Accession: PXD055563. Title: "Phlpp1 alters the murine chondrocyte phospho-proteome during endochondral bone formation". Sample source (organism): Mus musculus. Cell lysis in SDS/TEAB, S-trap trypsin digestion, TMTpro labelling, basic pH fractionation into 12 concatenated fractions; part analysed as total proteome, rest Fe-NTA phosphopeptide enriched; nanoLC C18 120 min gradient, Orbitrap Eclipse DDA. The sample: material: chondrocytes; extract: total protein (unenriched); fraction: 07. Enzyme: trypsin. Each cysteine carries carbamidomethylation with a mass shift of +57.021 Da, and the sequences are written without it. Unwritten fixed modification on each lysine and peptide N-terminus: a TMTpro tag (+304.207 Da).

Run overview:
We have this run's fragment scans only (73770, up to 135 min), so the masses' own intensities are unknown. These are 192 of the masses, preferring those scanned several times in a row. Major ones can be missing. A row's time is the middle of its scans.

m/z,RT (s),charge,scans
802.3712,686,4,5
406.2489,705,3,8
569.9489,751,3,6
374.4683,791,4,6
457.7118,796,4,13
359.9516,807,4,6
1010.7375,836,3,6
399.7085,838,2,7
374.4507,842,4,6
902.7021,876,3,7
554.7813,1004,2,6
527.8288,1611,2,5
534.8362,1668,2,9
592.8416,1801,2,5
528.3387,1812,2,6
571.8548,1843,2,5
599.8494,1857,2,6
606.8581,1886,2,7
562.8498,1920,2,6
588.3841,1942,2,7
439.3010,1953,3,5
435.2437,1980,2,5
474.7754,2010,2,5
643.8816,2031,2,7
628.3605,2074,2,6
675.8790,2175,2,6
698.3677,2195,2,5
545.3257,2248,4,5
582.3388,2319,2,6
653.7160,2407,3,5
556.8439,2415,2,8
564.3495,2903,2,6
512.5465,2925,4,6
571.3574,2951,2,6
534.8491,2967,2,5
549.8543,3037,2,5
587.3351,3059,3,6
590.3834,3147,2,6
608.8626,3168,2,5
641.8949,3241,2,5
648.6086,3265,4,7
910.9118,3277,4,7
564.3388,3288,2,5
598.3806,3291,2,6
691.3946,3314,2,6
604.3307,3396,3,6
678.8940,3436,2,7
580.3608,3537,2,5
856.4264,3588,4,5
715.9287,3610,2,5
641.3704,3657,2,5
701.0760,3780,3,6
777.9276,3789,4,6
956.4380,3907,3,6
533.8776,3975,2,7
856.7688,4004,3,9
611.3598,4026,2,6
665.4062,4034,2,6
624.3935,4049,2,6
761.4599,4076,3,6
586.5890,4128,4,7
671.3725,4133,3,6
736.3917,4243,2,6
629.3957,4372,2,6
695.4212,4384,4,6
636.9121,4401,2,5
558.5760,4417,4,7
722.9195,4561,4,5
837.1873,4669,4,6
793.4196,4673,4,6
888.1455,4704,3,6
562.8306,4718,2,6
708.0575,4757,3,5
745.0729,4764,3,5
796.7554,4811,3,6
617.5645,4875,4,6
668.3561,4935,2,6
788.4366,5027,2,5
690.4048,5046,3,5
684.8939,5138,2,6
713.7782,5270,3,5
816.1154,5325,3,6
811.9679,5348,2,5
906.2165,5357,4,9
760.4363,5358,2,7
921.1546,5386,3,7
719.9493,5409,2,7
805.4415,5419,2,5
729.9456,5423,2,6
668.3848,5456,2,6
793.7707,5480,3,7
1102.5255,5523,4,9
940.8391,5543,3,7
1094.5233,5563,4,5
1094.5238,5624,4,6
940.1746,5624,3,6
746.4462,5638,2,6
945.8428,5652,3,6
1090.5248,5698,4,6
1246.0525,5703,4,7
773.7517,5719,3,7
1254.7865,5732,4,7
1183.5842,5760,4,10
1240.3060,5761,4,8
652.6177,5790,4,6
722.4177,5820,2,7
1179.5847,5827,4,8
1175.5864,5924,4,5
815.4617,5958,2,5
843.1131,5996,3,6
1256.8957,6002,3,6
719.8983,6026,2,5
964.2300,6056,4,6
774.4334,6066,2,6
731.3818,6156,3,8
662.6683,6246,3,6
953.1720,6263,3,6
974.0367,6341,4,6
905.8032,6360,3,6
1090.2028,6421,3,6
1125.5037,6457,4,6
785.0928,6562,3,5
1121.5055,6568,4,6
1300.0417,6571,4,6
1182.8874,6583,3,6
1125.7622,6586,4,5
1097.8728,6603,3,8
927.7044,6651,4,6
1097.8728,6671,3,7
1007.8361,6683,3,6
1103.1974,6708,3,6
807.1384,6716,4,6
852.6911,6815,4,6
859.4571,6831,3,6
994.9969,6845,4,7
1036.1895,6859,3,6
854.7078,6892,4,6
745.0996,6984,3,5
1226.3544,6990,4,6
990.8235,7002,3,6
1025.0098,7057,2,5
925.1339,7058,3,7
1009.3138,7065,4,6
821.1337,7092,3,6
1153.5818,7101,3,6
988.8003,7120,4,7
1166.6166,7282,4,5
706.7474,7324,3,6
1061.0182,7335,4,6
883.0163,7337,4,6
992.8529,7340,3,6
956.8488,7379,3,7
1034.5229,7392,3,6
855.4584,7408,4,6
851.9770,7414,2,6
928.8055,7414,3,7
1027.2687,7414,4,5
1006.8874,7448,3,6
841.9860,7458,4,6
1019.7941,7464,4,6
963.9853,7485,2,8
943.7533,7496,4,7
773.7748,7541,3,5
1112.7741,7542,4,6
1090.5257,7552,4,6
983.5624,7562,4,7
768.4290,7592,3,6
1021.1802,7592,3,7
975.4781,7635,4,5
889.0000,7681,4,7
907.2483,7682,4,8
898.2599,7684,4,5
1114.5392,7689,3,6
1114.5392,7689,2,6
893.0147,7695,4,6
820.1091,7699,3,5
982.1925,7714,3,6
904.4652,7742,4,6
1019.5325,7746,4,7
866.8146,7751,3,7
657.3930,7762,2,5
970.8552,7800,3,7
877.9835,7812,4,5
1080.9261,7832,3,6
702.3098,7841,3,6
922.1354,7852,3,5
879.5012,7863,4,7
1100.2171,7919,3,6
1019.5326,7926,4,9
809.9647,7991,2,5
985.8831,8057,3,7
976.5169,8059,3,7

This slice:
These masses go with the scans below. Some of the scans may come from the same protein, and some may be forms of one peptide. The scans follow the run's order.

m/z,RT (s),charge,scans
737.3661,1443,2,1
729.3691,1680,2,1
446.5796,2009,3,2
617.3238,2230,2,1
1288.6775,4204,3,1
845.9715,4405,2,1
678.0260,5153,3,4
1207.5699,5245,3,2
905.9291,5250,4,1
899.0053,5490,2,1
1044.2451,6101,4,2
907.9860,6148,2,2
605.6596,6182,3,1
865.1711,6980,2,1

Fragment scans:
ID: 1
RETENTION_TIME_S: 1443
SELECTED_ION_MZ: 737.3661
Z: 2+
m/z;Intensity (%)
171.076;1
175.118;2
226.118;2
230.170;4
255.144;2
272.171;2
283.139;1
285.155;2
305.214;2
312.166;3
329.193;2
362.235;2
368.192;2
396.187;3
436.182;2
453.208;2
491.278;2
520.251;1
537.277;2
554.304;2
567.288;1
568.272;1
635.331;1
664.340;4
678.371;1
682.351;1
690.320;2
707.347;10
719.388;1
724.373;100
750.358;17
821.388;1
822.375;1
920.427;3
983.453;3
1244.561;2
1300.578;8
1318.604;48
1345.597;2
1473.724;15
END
Best candidate: GESGDP(+15.99)GPQGPR, 75%
Protein: Collagen alpha-1(XI) chain (Col11a1, Q61245), if the peptide is right
Matched peaks: 724.373: y7; 750.358: b5; 1473.724: precursor; 707.347: y7-17; 396.187: internal P(+15.99)GPQ; 920.427: b7; 983.453: y10; 312.166: y3-17; 226.118: internal PQ; 453.208: internal P(+15.99)GPQG; 537.277: y5-17; 175.118: y1; 255.144: y2-17; 329.193: y3; 305.214: intact tag; 491.278: b2; 272.171: y2; 554.304: y5; 362.235: b1; 821.388: y8-18; 283.139: internal GPQ; 171.076: internal P(+15.99)G; 635.331: b4; 822.375: y8-17

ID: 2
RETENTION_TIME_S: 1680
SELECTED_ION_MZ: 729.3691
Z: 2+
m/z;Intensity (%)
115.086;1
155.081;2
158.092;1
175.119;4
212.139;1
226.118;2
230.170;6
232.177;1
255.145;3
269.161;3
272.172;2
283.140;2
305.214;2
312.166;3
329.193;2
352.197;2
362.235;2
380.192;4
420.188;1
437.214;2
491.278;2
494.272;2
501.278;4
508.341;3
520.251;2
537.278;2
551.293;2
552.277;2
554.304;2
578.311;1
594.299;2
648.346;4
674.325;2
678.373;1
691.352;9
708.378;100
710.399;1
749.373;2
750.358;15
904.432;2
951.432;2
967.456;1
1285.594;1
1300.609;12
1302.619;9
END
Best candidate: GESGDPGPQGPR, 99%
Protein: Collagen alpha-1(XI) chain (Col11a1, Q61245)
Matched peaks: 708.378: y7; 750.358: b5; 691.352: y7-17; 380.192: internal PGPQ; 175.119: y1; 312.166: y3-17; 255.145: y2-17; 305.214: intact tag; 226.118: internal PQ; 272.172: y2; 537.278: y5-17; 437.214: internal PGPQG; 329.193: y3; 554.304: y5; 362.235: b1; 155.081: internal PG; 904.432: b7; 594.299: y6-17; 283.140: internal GPQ; 491.278: b2; 578.311: b3; 967.456: y10; 158.092: y1-17

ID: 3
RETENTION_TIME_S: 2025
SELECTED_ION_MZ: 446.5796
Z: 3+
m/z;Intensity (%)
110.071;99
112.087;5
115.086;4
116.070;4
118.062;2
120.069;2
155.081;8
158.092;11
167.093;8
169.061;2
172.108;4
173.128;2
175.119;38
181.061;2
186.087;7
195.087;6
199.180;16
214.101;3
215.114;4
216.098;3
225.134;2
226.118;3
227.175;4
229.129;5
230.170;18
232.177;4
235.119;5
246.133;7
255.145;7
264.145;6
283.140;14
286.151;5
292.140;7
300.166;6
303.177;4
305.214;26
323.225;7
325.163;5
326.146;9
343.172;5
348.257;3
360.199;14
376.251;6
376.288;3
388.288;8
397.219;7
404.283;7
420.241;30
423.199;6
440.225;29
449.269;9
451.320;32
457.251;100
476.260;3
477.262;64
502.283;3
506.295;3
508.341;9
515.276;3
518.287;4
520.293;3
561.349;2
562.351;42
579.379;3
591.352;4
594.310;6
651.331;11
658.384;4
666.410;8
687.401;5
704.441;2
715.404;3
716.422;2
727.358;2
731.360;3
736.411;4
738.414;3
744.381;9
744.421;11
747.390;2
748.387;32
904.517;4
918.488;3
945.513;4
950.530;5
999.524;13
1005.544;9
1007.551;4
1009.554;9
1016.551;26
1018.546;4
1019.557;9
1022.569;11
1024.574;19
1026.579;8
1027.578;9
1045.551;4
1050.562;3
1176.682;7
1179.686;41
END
Best candidate: DGLPGHPGQR, 99%
Protein: Collagen alpha-1(XI) chain (Col11a1, Q61245) (or a close relative)
Matched peaks: 457.251: y4; 110.071: immonium H; 477.262: b2; 562.351: a3; 175.119: y1; 748.387: y7; 420.241: b1; 440.225: y4-17; 305.214: intact tag; 360.199: y3; 283.140: internal PGQ; 744.421: b5; 158.092: y1-17; 651.331: y6; 449.269: a2; 155.081: internal PG; 167.093: internal GH-28; 292.140: internal PGH; 186.087: internal GQ; 594.310: y5; 195.087: internal GH; 687.401: b4; 235.119: internal HP; 343.172: y3-17; 112.087: immonium R-17; 286.151: y2-17; 229.129: y4^2; 303.177: y2; 731.360: y7-17; 918.488: y9; 716.422: a5

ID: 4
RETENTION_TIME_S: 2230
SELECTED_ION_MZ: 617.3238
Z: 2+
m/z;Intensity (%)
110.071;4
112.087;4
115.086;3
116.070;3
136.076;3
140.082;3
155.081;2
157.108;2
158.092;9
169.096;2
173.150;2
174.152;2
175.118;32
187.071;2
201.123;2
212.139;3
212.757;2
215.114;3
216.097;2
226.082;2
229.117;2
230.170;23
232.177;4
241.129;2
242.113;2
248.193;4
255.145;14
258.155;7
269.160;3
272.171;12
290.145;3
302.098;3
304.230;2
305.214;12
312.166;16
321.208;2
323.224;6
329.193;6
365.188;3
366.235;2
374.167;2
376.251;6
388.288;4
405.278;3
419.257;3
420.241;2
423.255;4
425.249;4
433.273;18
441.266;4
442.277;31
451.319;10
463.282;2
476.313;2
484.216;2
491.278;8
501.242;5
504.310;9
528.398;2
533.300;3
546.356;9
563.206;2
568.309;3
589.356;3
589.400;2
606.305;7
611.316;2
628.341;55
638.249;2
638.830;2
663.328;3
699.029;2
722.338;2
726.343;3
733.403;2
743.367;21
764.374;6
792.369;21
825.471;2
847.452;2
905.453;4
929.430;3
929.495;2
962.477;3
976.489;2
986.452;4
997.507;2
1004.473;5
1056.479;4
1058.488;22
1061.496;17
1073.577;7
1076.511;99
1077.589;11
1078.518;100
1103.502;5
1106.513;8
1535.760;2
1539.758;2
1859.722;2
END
Best candidate: GEDGEIGPR, 99%
Protein: Collagen alpha-1(XI) chain (Col11a1, Q61245)
Matched peaks: 628.341: y6; 175.118: y1; 442.277: y4; 743.367: y7; 792.369: b5; 312.166: y3-17; 255.145: y2-17; 305.214: intact tag; 272.171: y2; 158.092: y1-17; 491.278: b2; 606.305: b3; 329.193: y3; 764.374: a5; 905.453: b6; 425.249: y4-17; 112.087: immonium R-17; 962.477: b7; 663.328: b4; 726.343: y7-17; 302.098: internal EDG; 157.108: y1-18; 463.282: a2; 611.316: y6-17

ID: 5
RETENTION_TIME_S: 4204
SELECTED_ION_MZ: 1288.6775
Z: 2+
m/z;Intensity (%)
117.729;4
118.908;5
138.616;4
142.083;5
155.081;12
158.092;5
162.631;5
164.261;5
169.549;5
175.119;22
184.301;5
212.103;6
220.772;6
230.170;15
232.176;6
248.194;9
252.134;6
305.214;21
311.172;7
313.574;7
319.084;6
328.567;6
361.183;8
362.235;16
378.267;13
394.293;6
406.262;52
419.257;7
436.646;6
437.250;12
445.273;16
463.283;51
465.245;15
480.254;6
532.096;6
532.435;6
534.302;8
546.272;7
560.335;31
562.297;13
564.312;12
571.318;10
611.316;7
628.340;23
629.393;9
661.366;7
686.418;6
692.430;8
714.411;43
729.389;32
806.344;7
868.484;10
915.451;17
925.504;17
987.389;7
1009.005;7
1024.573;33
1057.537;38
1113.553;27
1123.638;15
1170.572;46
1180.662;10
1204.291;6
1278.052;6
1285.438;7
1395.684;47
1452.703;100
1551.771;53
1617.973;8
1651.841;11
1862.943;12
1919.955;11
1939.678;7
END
Best candidate: TGPPGPGGVVGPQGPTGETGPIGER as its M+1 isotope, 99%
Protein: Collagen alpha-1(XI) chain (Col11a1, Q61245)
Matched peaks: 1452.703: y15; 1551.771: y16; 406.262: b1; 463.283: b2; 1395.684: y14; 1170.572: y12; 714.411: b5; 1024.573: b9; 729.389: y7; 560.335: b3; 1113.553: y11; 628.340: y6; 175.119: y1; 305.214: intact tag; 915.451: y9; 925.504: b8; 445.273: b2-18; 1123.638: b10; 465.245: internal PGPGGV; 378.267: a1; 155.081: internal GP; 868.484: b7; 571.318: y5; 1180.662: b11; 361.183: y3; 611.316: y6-17; 311.172: internal PGGV; 686.418: a5; 252.134: internal GPP; 212.103: internal GPG; 158.092: y1-17

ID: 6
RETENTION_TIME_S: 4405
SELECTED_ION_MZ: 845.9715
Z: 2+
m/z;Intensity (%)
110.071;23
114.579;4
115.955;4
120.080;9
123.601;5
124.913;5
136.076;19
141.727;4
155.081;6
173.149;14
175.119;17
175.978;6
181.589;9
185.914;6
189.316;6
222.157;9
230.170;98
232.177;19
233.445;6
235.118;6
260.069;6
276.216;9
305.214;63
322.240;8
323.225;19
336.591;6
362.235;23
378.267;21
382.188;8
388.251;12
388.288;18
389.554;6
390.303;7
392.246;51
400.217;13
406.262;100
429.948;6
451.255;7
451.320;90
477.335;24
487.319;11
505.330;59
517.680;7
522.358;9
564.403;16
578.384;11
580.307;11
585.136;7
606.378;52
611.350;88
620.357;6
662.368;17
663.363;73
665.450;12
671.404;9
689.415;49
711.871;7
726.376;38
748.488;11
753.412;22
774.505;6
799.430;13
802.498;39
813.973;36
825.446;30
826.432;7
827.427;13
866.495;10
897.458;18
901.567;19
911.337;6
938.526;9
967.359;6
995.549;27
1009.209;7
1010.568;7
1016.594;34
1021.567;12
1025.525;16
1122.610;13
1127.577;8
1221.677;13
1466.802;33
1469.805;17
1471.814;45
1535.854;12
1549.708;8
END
Best candidate: TVTM(+15.99)IVDCK, 99%
Protein: Collagen alpha-1(XI) chain (Col11a1, Q61245)
Matched peaks: 406.262: b1; 451.320: y1; 611.350: y2; 305.214: intact tag; 505.330: b2; 606.378: b3; 689.415: b4-64; 802.498: b5-64; 726.376: y3; 813.973: precursor-64^2; 1016.594: b7-64; 825.446: y4; 477.335: a2; 753.412: b4; 378.267: a1; 901.567: b6-64; 1221.677: y8-64; 1122.610: y7-64; 1021.567: y6-64; 578.384: a3; 487.319: b2-18; 866.495: b5; 938.526: y5

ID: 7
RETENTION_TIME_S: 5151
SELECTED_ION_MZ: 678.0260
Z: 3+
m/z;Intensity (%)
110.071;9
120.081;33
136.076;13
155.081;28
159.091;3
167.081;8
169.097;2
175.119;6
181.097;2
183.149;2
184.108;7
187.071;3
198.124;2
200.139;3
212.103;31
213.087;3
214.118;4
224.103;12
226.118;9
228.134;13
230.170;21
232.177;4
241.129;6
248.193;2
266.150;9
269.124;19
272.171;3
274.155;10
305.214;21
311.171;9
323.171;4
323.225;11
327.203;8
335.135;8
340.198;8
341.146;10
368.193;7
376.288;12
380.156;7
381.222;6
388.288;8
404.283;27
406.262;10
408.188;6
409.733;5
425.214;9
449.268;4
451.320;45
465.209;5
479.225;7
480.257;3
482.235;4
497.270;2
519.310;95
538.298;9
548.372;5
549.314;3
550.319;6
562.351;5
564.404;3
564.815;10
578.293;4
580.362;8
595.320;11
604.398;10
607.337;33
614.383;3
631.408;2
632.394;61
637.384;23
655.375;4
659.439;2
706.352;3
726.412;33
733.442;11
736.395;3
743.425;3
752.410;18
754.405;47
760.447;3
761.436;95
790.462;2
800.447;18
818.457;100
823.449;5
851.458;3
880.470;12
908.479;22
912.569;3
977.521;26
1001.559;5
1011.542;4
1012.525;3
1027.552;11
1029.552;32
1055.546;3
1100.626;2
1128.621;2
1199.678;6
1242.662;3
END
Best candidate: GSTGFPGFPGAN(+0.98)GEK, 99%
Protein: Collagen alpha-1(XI) chain (Col11a1, Q61245)
Matched peaks: 754.405: b5; 451.320: y1; 120.081: immonium F; 607.337: b4; 726.412: a5; 977.521: y7; 637.384: y3; 908.479: b7; 305.214: intact tag; 752.410: y4; 880.470: y6; 1027.552: a8; 341.146: internal PGAN(+0.98); 226.118: internal PGA; 580.362: y2; 368.193: y4-17^2; 550.319: b3; 823.449: y5; 562.351: y2-18; 449.268: b2; 1055.546: b8; 851.458: b6; 736.395: b5-18; 480.257: y7-18^2

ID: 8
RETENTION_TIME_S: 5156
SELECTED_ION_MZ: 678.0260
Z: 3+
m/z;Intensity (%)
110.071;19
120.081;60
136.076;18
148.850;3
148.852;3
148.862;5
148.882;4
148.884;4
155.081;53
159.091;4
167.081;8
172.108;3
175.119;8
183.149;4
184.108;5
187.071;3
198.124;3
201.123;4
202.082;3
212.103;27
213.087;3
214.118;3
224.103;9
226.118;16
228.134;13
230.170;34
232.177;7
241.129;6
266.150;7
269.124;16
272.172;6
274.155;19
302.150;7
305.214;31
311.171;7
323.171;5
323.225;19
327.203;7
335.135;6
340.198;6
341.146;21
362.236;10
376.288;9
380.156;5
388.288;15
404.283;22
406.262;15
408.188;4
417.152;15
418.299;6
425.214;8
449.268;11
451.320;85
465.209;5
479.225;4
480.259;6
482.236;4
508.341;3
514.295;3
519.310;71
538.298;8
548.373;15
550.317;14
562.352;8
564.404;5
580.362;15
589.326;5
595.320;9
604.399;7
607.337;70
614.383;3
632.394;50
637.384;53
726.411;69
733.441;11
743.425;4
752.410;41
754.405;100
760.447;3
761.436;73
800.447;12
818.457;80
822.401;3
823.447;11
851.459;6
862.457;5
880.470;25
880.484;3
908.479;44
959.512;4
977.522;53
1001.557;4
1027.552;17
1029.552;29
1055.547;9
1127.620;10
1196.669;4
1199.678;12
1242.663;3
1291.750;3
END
Same precursor as scan 7 and at about the same time. Recurring here: that scan's b8, y1, y2, y3, y4, y5, y6 and y7.
Best candidate: GSTGFPGFPGAN(+0.98)GEK, 99%
Protein: Collagen alpha-1(XI) chain (Col11a1, Q61245)
Matched peaks: 754.405: b5; 451.320: y1; 607.337: b4; 726.411: a5; 120.081: immonium F; 637.384: y3; 977.522: y7; 908.479: b7; 752.410: y4; 305.214: intact tag; 880.470: y6; 341.146: internal PGAN(+0.98); 1027.552: a8; 226.118: internal PGA; 580.362: y2; 550.317: b3; 823.447: y5; 449.268: b2; 362.236: b1; 1055.547: b8; 562.352: y2-18; 302.150: internal GFP; 851.459: b6; 480.259: y7-18^2; 589.326: b4-18; 862.457: y6-18; 959.512: y7-18; 880.484: a7

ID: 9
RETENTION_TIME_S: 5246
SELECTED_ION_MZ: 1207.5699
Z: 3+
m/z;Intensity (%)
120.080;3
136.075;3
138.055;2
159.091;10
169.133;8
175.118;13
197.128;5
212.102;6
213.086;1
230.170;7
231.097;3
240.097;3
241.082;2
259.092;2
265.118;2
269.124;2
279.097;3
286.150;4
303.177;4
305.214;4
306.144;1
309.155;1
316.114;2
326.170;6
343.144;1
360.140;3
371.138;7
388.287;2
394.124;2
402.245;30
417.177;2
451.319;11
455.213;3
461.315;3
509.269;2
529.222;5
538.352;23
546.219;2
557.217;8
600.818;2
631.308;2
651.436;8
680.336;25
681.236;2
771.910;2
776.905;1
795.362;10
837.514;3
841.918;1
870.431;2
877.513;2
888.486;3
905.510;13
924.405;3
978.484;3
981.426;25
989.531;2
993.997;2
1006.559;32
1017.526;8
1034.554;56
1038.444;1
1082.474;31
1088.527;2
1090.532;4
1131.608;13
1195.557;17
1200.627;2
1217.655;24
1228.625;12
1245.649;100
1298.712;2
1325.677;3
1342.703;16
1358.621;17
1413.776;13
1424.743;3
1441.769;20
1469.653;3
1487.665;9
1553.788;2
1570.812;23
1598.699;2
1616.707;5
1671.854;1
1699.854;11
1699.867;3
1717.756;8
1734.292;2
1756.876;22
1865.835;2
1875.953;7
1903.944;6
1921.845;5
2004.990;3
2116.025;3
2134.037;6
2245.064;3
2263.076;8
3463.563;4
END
Best candidate: RVSGSNEPNPVEEGFTEEYLTGEDYDVQR, 99%
Protein: Collagen alpha-1(XI) chain (Col11a1, Q61245)
Matched peaks: 1245.649: b9; 1034.554: b7; 1006.559: a7; 1082.474: y9; 402.245: y3; 680.336: y5; 981.426: y8; 1217.655: a9; 1570.812: b12; 1756.876: b14; 1441.769: b11; 1195.557: y10; 1358.621: y11; 1342.703: b10; 175.118: y1; 1413.776: a11; 905.510: b6; 1131.608: b8; 1228.625: b9-17; 1699.854: b13; 795.362: y6; 1487.665: y12; 2263.076: b18; 1717.756: y14; 169.133: internal PV-28; 1017.526: b7-17; 1875.953: a15; 1903.944: b15; 212.102: internal PN; 2134.037: b17; 326.170: internal PVE; 197.128: internal PV; 1616.707: y13; 1921.845: y16; 303.177: y2; 286.150: y2-17; 305.214: intact tag; 231.097: internal TE; 120.080: immonium F; 136.075: immonium Y; 1424.743: b11-17; 461.315: b1; 2004.990: b16; 1325.677: b10-17; 1469.653: y12-18; 2245.064: b18-18; 455.213: internal PVEE; 924.405: y7; 360.140: internal TEE; 279.097: internal DY; 888.486: b6-17; 2116.025: b17-18; 1553.788: b12-17; 259.092: internal EE; 241.082: internal EE-18; 870.431: b14-17^2; 394.124: internal DYD; 316.114: internal EEG; 1598.699: y13-18; 993.997: b16-18^2; 877.513: a6; 509.269: b7-17^2; 841.918: b13-17^2; 306.144: internal GFT; 1671.854: a13; 309.155: internal PNP; 776.905: b12-18^2; 213.086: internal TE-18

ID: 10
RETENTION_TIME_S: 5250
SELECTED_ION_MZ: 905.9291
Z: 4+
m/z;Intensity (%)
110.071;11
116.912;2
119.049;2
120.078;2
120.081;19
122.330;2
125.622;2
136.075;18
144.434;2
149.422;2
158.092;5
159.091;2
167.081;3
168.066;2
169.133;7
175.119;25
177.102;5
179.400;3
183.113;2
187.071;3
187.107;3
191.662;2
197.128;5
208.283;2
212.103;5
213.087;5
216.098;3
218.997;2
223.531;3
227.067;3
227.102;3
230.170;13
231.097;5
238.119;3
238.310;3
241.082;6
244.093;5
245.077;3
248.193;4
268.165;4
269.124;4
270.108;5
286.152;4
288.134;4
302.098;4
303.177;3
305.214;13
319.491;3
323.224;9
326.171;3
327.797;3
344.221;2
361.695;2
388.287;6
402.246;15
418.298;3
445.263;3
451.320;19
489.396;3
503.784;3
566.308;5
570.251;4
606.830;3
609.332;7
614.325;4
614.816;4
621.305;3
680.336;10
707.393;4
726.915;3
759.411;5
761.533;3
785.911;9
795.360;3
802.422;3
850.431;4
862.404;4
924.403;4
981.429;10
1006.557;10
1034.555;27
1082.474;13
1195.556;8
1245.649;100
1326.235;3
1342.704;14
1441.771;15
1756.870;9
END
The same neutral mass as scan 9, at another charge and at about the same time. Recurring here: that scan's y2, y3, y5, y6, y7, y8, y9 and y10.
Best candidate: RVSGSNEPNPVEEGFTEEYLTGEDYDVQR, 99%
Protein: Collagen alpha-1(XI) chain (Col11a1, Q61245)
Matched peaks: 1245.649: b9; 1034.555: b7; 175.119: y1; 120.081: immonium F; 136.075: immonium Y; 402.246: y3; 1441.771: b11; 1342.704: b10; 305.214: intact tag; 1082.474: y9; 680.336: y5; 981.429: y8; 1006.557: a7; 1756.870: b14; 785.911: b12^2; 1195.556: y10; 169.133: internal PV-28; 212.103: internal PN; 566.308: b8^2; 231.097: internal TE; 158.092: y1-17; 244.093: internal NE; 213.087: internal TE-18; 197.128: internal PV; 850.431: b13^2; 614.325: b9-18^2; 924.403: y7; 286.152: y2-17; 614.816: b9-17^2; 302.098: internal GED; 303.177: y2; 326.171: internal PVE; 245.077: internal ED; 795.360: y6; 227.102: internal EP; 216.098: internal NE-28; 187.071: internal EG; 187.107: internal VS; 227.067: internal ED-18

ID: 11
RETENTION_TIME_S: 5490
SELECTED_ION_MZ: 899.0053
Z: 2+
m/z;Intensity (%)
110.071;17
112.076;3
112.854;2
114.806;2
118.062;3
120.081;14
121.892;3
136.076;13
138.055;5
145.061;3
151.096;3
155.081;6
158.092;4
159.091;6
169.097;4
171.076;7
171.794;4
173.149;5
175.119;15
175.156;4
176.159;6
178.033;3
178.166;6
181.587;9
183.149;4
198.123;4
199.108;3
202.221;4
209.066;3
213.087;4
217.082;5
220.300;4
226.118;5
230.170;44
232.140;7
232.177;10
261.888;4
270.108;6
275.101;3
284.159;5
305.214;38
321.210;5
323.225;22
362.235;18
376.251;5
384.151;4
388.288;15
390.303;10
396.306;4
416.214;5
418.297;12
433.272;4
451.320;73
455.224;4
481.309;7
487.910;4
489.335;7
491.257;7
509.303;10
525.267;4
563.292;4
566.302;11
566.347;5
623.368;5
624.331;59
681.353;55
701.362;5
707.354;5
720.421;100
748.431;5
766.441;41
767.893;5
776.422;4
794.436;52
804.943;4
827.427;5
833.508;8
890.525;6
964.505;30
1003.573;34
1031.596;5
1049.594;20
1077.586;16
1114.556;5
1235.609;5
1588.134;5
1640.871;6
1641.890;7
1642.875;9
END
Best candidate: GFDGLP(+15.99)GLPGDK, 90%
Protein: Collagen alpha-1(XI) chain (Col11a1, Q61245)
Matched peaks: 720.421: y4; 451.320: y1; 624.331: b3; 681.353: b4; 794.436: b5; 766.441: a5; 305.214: intact tag; 1003.573: y7; 964.505: b7; 1049.594: a8; 362.235: b1; 1077.586: b8; 120.081: immonium F; 509.303: b2; 833.508: y5; 481.309: a2; 171.076: internal P(+15.99)G; 270.108: internal PGD; 890.525: y6; 155.081: internal PG; 284.159: internal GLP(+15.99); 623.368: y3; 566.347: y2; 776.422: b5-18

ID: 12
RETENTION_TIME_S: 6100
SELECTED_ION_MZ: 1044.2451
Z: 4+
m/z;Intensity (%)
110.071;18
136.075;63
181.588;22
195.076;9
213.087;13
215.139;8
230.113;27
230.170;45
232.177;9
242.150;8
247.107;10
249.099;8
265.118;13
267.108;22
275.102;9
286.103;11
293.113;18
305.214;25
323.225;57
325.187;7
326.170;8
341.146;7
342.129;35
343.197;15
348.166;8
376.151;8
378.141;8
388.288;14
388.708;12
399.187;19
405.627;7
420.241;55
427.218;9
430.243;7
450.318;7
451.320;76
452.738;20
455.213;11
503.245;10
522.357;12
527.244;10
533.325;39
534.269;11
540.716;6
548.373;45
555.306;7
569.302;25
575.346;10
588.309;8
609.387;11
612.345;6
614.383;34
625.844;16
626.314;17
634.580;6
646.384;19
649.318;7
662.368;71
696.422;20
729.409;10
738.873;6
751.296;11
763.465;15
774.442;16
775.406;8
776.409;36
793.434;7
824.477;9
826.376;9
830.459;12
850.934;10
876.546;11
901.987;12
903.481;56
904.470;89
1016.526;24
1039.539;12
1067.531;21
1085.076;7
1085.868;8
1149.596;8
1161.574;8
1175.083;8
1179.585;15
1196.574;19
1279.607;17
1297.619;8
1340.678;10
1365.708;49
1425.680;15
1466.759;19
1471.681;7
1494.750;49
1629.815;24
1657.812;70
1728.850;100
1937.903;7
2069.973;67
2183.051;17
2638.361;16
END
Best candidate: AAQAQEPHIDEYAPEDIIEYDYEYGETDYK, 99%
Protein: Collagen alpha-1(XI) chain (Col11a1, Q61245)
Matched peaks: 1728.850: b13; 451.320: y1; 1657.812: b12; 2069.973: b16; 136.075: immonium Y; 903.481: b6; 1365.708: b10; 1494.750: b11; 342.129: internal PED; 614.383: y2; 305.214: intact tag; 569.302: b8^2; 1016.526: y6; 1629.815: a12; 1466.759: a11; 646.384: b4; 110.071: immonium H; 2183.051: b17; 774.442: b5; 625.844: b9^2; 1179.585: y7; 830.459: y4; 455.213: internal PEDI; 575.346: b3; 729.409: y3; 1161.574: y7-18; 1471.681: y9; 1937.903: b15-17; 738.873: b11-18^2

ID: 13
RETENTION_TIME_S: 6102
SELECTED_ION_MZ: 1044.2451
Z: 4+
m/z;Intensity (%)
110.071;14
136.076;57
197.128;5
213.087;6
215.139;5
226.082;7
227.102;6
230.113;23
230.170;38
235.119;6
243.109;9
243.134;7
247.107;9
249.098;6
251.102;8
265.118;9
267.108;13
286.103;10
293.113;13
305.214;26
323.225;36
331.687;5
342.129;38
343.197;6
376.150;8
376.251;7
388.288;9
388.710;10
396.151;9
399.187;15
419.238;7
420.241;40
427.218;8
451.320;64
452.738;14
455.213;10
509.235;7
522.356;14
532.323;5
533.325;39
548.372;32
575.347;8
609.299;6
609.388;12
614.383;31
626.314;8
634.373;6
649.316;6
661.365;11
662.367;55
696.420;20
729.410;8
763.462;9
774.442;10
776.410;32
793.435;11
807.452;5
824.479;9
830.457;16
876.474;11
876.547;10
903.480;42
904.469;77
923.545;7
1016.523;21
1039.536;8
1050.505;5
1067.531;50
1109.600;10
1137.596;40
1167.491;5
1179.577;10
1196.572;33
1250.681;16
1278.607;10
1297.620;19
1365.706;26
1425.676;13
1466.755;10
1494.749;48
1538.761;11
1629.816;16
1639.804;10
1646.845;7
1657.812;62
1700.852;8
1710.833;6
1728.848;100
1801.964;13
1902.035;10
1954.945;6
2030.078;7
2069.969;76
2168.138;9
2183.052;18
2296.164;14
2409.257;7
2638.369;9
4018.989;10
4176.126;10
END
Same precursor as scan 12 and at about the same time. Recurring here: that scan's b16, b17, y1, y2, y3, y4, y6 and y7.
Best candidate: AAQAQEPHIDEYAPEDIIEYDYEYGETDYK, 99%
Protein: Collagen alpha-1(XI) chain (Col11a1, Q61245)
Matched peaks: 1728.848: b13; 2069.969: b16; 451.320: y1; 1657.812: b12; 136.076: immonium Y; 1494.749: b11; 903.480: b6; 1137.596: b8; 342.129: internal PED; 614.383: y2; 1365.706: b10; 305.214: intact tag; 1016.523: y6; 2183.052: b17; 830.457: y4; 1629.816: a12; 1250.681: b9; 110.071: immonium H; 455.213: internal PEDI; 1109.600: a8; 1466.755: a11; 1179.577: y7; 1639.804: b12-18; 774.442: b5; 729.410: y3; 575.347: b3; 1700.852: a13; 376.251: b1; 1710.833: b13-18; 1954.945: b15

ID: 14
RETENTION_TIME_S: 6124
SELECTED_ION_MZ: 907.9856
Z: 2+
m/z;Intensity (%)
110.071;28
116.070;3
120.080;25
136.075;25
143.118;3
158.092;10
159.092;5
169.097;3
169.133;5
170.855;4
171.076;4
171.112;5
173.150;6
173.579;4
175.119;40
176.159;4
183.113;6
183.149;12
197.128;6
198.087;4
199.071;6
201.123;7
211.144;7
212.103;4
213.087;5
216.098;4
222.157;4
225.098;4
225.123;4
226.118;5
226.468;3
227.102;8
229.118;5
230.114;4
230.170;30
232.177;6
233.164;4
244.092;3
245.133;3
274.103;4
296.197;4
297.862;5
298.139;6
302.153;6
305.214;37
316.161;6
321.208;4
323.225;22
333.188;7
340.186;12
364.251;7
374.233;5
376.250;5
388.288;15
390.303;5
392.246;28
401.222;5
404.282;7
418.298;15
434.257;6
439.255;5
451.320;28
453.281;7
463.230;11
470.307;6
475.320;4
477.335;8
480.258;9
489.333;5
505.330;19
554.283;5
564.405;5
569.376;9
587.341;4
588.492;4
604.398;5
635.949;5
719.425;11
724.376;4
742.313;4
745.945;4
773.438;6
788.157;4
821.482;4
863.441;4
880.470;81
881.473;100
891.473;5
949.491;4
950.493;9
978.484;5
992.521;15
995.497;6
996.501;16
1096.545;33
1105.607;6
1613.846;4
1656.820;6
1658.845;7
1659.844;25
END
Best candidate: SIVDTN(+0.98)GIMVFGTR, 99%
Protein: Collagen alpha-1(XI) chain (Col11a1, Q61245)
Matched peaks: 880.470: y8; 175.119: y1; 305.214: intact tag; 1096.545: y10; 392.246: b1; 120.080: immonium F; 505.330: b2; 992.521: b7; 463.230: y4-17; 719.425: b4; 158.092: y1-17; 480.258: y4; 477.335: a2; 364.251: a1; 333.188: y3; 302.153: internal GIM; 316.161: y3-17; 995.497: y9; 1105.607: b8; 604.398: b3; 401.222: internal GIMV; 274.103: internal TN(+0.98)G; 863.441: y8-17

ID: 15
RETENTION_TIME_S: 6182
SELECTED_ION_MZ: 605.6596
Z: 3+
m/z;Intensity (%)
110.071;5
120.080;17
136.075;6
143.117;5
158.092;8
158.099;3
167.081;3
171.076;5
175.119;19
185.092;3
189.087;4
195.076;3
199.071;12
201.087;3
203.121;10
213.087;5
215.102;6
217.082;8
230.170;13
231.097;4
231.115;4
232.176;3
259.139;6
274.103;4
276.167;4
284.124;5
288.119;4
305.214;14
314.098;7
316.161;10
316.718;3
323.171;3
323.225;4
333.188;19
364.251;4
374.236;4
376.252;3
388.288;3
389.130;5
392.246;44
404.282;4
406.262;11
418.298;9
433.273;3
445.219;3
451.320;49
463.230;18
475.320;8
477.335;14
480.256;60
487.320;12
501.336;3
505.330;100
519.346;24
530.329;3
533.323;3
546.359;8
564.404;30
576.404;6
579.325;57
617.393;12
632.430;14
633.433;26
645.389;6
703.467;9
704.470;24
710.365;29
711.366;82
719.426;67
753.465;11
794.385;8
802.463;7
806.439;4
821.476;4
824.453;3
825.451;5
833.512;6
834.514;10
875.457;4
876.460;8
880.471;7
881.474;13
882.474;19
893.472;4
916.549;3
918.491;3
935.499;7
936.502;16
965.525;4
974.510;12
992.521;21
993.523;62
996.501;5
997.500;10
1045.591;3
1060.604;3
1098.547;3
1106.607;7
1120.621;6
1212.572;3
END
The same neutral mass as scan 14, in a different charge state. The peaks in common include scan 14's b1, b2, b4, b7, y1, y3, y4 and y8.
Best candidate: SIVDTN(+0.98)GIMVFGTR, 90%
Protein: Collagen alpha-1(XI) chain (Col11a1, Q61245)
Matched peaks: 505.330: b2; 719.426: b4; 480.256: y4; 579.325: y5; 392.246: b1; 710.365: y6; 992.521: b7; 333.188: y3; 175.119: y1; 463.230: y4-17; 120.080: immonium F; 305.214: intact tag; 477.335: a2; 487.320: b2-18; 974.510: b7-18; 199.071: internal DT-18; 203.121: internal MV-28; 316.161: y3-17; 158.092: y1-17; 217.082: internal DT; 935.499: b6; 880.471: y8; 802.463: b5-18; 215.102: internal VD; 259.139: y2-17; 576.404: a3; 389.130: internal DTN(+0.98)G; 276.167: y2; 274.103: internal TN(+0.98)G; 189.087: internal DT-28; 364.251: a1; 231.115: internal MV

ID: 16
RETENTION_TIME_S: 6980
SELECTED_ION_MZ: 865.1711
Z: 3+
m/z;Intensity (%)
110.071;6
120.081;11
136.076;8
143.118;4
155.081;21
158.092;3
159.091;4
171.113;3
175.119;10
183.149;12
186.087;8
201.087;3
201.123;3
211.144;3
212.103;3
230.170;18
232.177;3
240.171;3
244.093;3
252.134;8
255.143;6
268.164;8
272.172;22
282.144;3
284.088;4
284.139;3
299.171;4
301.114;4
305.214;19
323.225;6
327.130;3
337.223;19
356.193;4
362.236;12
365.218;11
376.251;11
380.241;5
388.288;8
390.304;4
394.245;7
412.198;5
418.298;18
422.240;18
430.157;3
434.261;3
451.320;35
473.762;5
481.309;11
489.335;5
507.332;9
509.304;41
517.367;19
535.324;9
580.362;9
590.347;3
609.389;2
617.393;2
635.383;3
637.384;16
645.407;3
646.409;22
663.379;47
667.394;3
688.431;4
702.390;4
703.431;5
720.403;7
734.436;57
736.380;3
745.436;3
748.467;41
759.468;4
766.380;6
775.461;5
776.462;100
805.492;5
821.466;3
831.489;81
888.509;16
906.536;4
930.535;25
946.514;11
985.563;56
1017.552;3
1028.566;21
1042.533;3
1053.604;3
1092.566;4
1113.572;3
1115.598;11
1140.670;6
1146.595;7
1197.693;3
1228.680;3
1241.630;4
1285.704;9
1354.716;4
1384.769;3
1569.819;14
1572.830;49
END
Best candidate: GFPGLPGPIGLQGLPGPPGEK, 99%
Protein: Collagen alpha-1(XI) chain (Col11a1, Q61245)
Matched peaks: 776.462: b5; 831.489: y5; 734.436: y4; 985.563: y7; 663.379: b4; 748.467: a5; 509.304: b2; 451.320: y1; 930.535: b7; 155.081: internal PG; 305.214: intact tag; 422.240: internal PGLPG; 888.509: y6; 637.384: y3; 362.236: b1; 183.149: internal LP-28; 365.218: internal PGLP; 120.081: immonium F; 481.309: a2; 535.324: internal PGPIGL; 580.362: y2; 268.164: internal PGL; 252.134: internal PGP; 186.087: internal QG; 1140.670: b9; 299.171: internal GLQ; 356.193: internal GLQG; 143.118: internal GL-28; 211.144: internal LP; 1197.693: b10; 635.383: a4; 158.092: internal QG-28; 171.113: internal GL
Looks chimeric with: IVEGQDAEVGLSPWQVM(+15.99)LFR/3 at m/z 865.46, with 175.119: y1; 517.367: b2; 646.409: b3; 703.431: b4; 946.514: b6; 1017.552: b7; 1092.566: y8; 1146.595: b8

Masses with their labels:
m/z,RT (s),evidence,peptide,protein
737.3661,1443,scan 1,GESGDP(+15.99)GPQGPR (uncertain),"Col11a1, if the peptide is right"
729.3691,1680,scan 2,GESGDPGPQGPR,Col11a1
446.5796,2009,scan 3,DGLPGHPGQR,Col11a1 (or a close relative)
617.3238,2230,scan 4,GEDGEIGPR,Col11a1
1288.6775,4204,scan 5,TGPPGPGGVVGPQGPTGETGPIGER as its M+1 isotope,Col11a1
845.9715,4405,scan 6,TVTM(+15.99)IVDCK,Col11a1
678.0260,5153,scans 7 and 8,GSTGFPGFPGAN(+0.98)GEK,Col11a1
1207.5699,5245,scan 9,RVSGSNEPNPVEEGFTEEYLTGEDYDVQR,Col11a1
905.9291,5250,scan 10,RVSGSNEPNPVEEGFTEEYLTGEDYDVQR,Col11a1
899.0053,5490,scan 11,GFDGLP(+15.99)GLPGDK,Col11a1
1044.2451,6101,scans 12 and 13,AAQAQEPHIDEYAPEDIIEYDYEYGETDYK,Col11a1
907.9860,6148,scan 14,SIVDTN(+0.98)GIMVFGTR,Col11a1
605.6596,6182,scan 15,SIVDTN(+0.98)GIMVFGTR,Col11a1
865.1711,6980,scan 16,GFPGLPGPIGLQGLPGPPGEK,Col11a1

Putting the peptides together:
- Scans 2, 3, 4, 5, 6, 7, 8, 9, 10, 11, 12, 13, 14, 15 and 16: 11 peptides of Collagen alpha-1(XI) chain (Col11a1, Q61245). These scans cover residues 174-182, 195-208, 248-277, 322-350, 551-562, 599-610, 632-640, 851-865, 940-949, 958-982 and 1187-1207 of its 1804 residues. 1 of the peptides could also come from a close relative. Scan 1 may belong here too.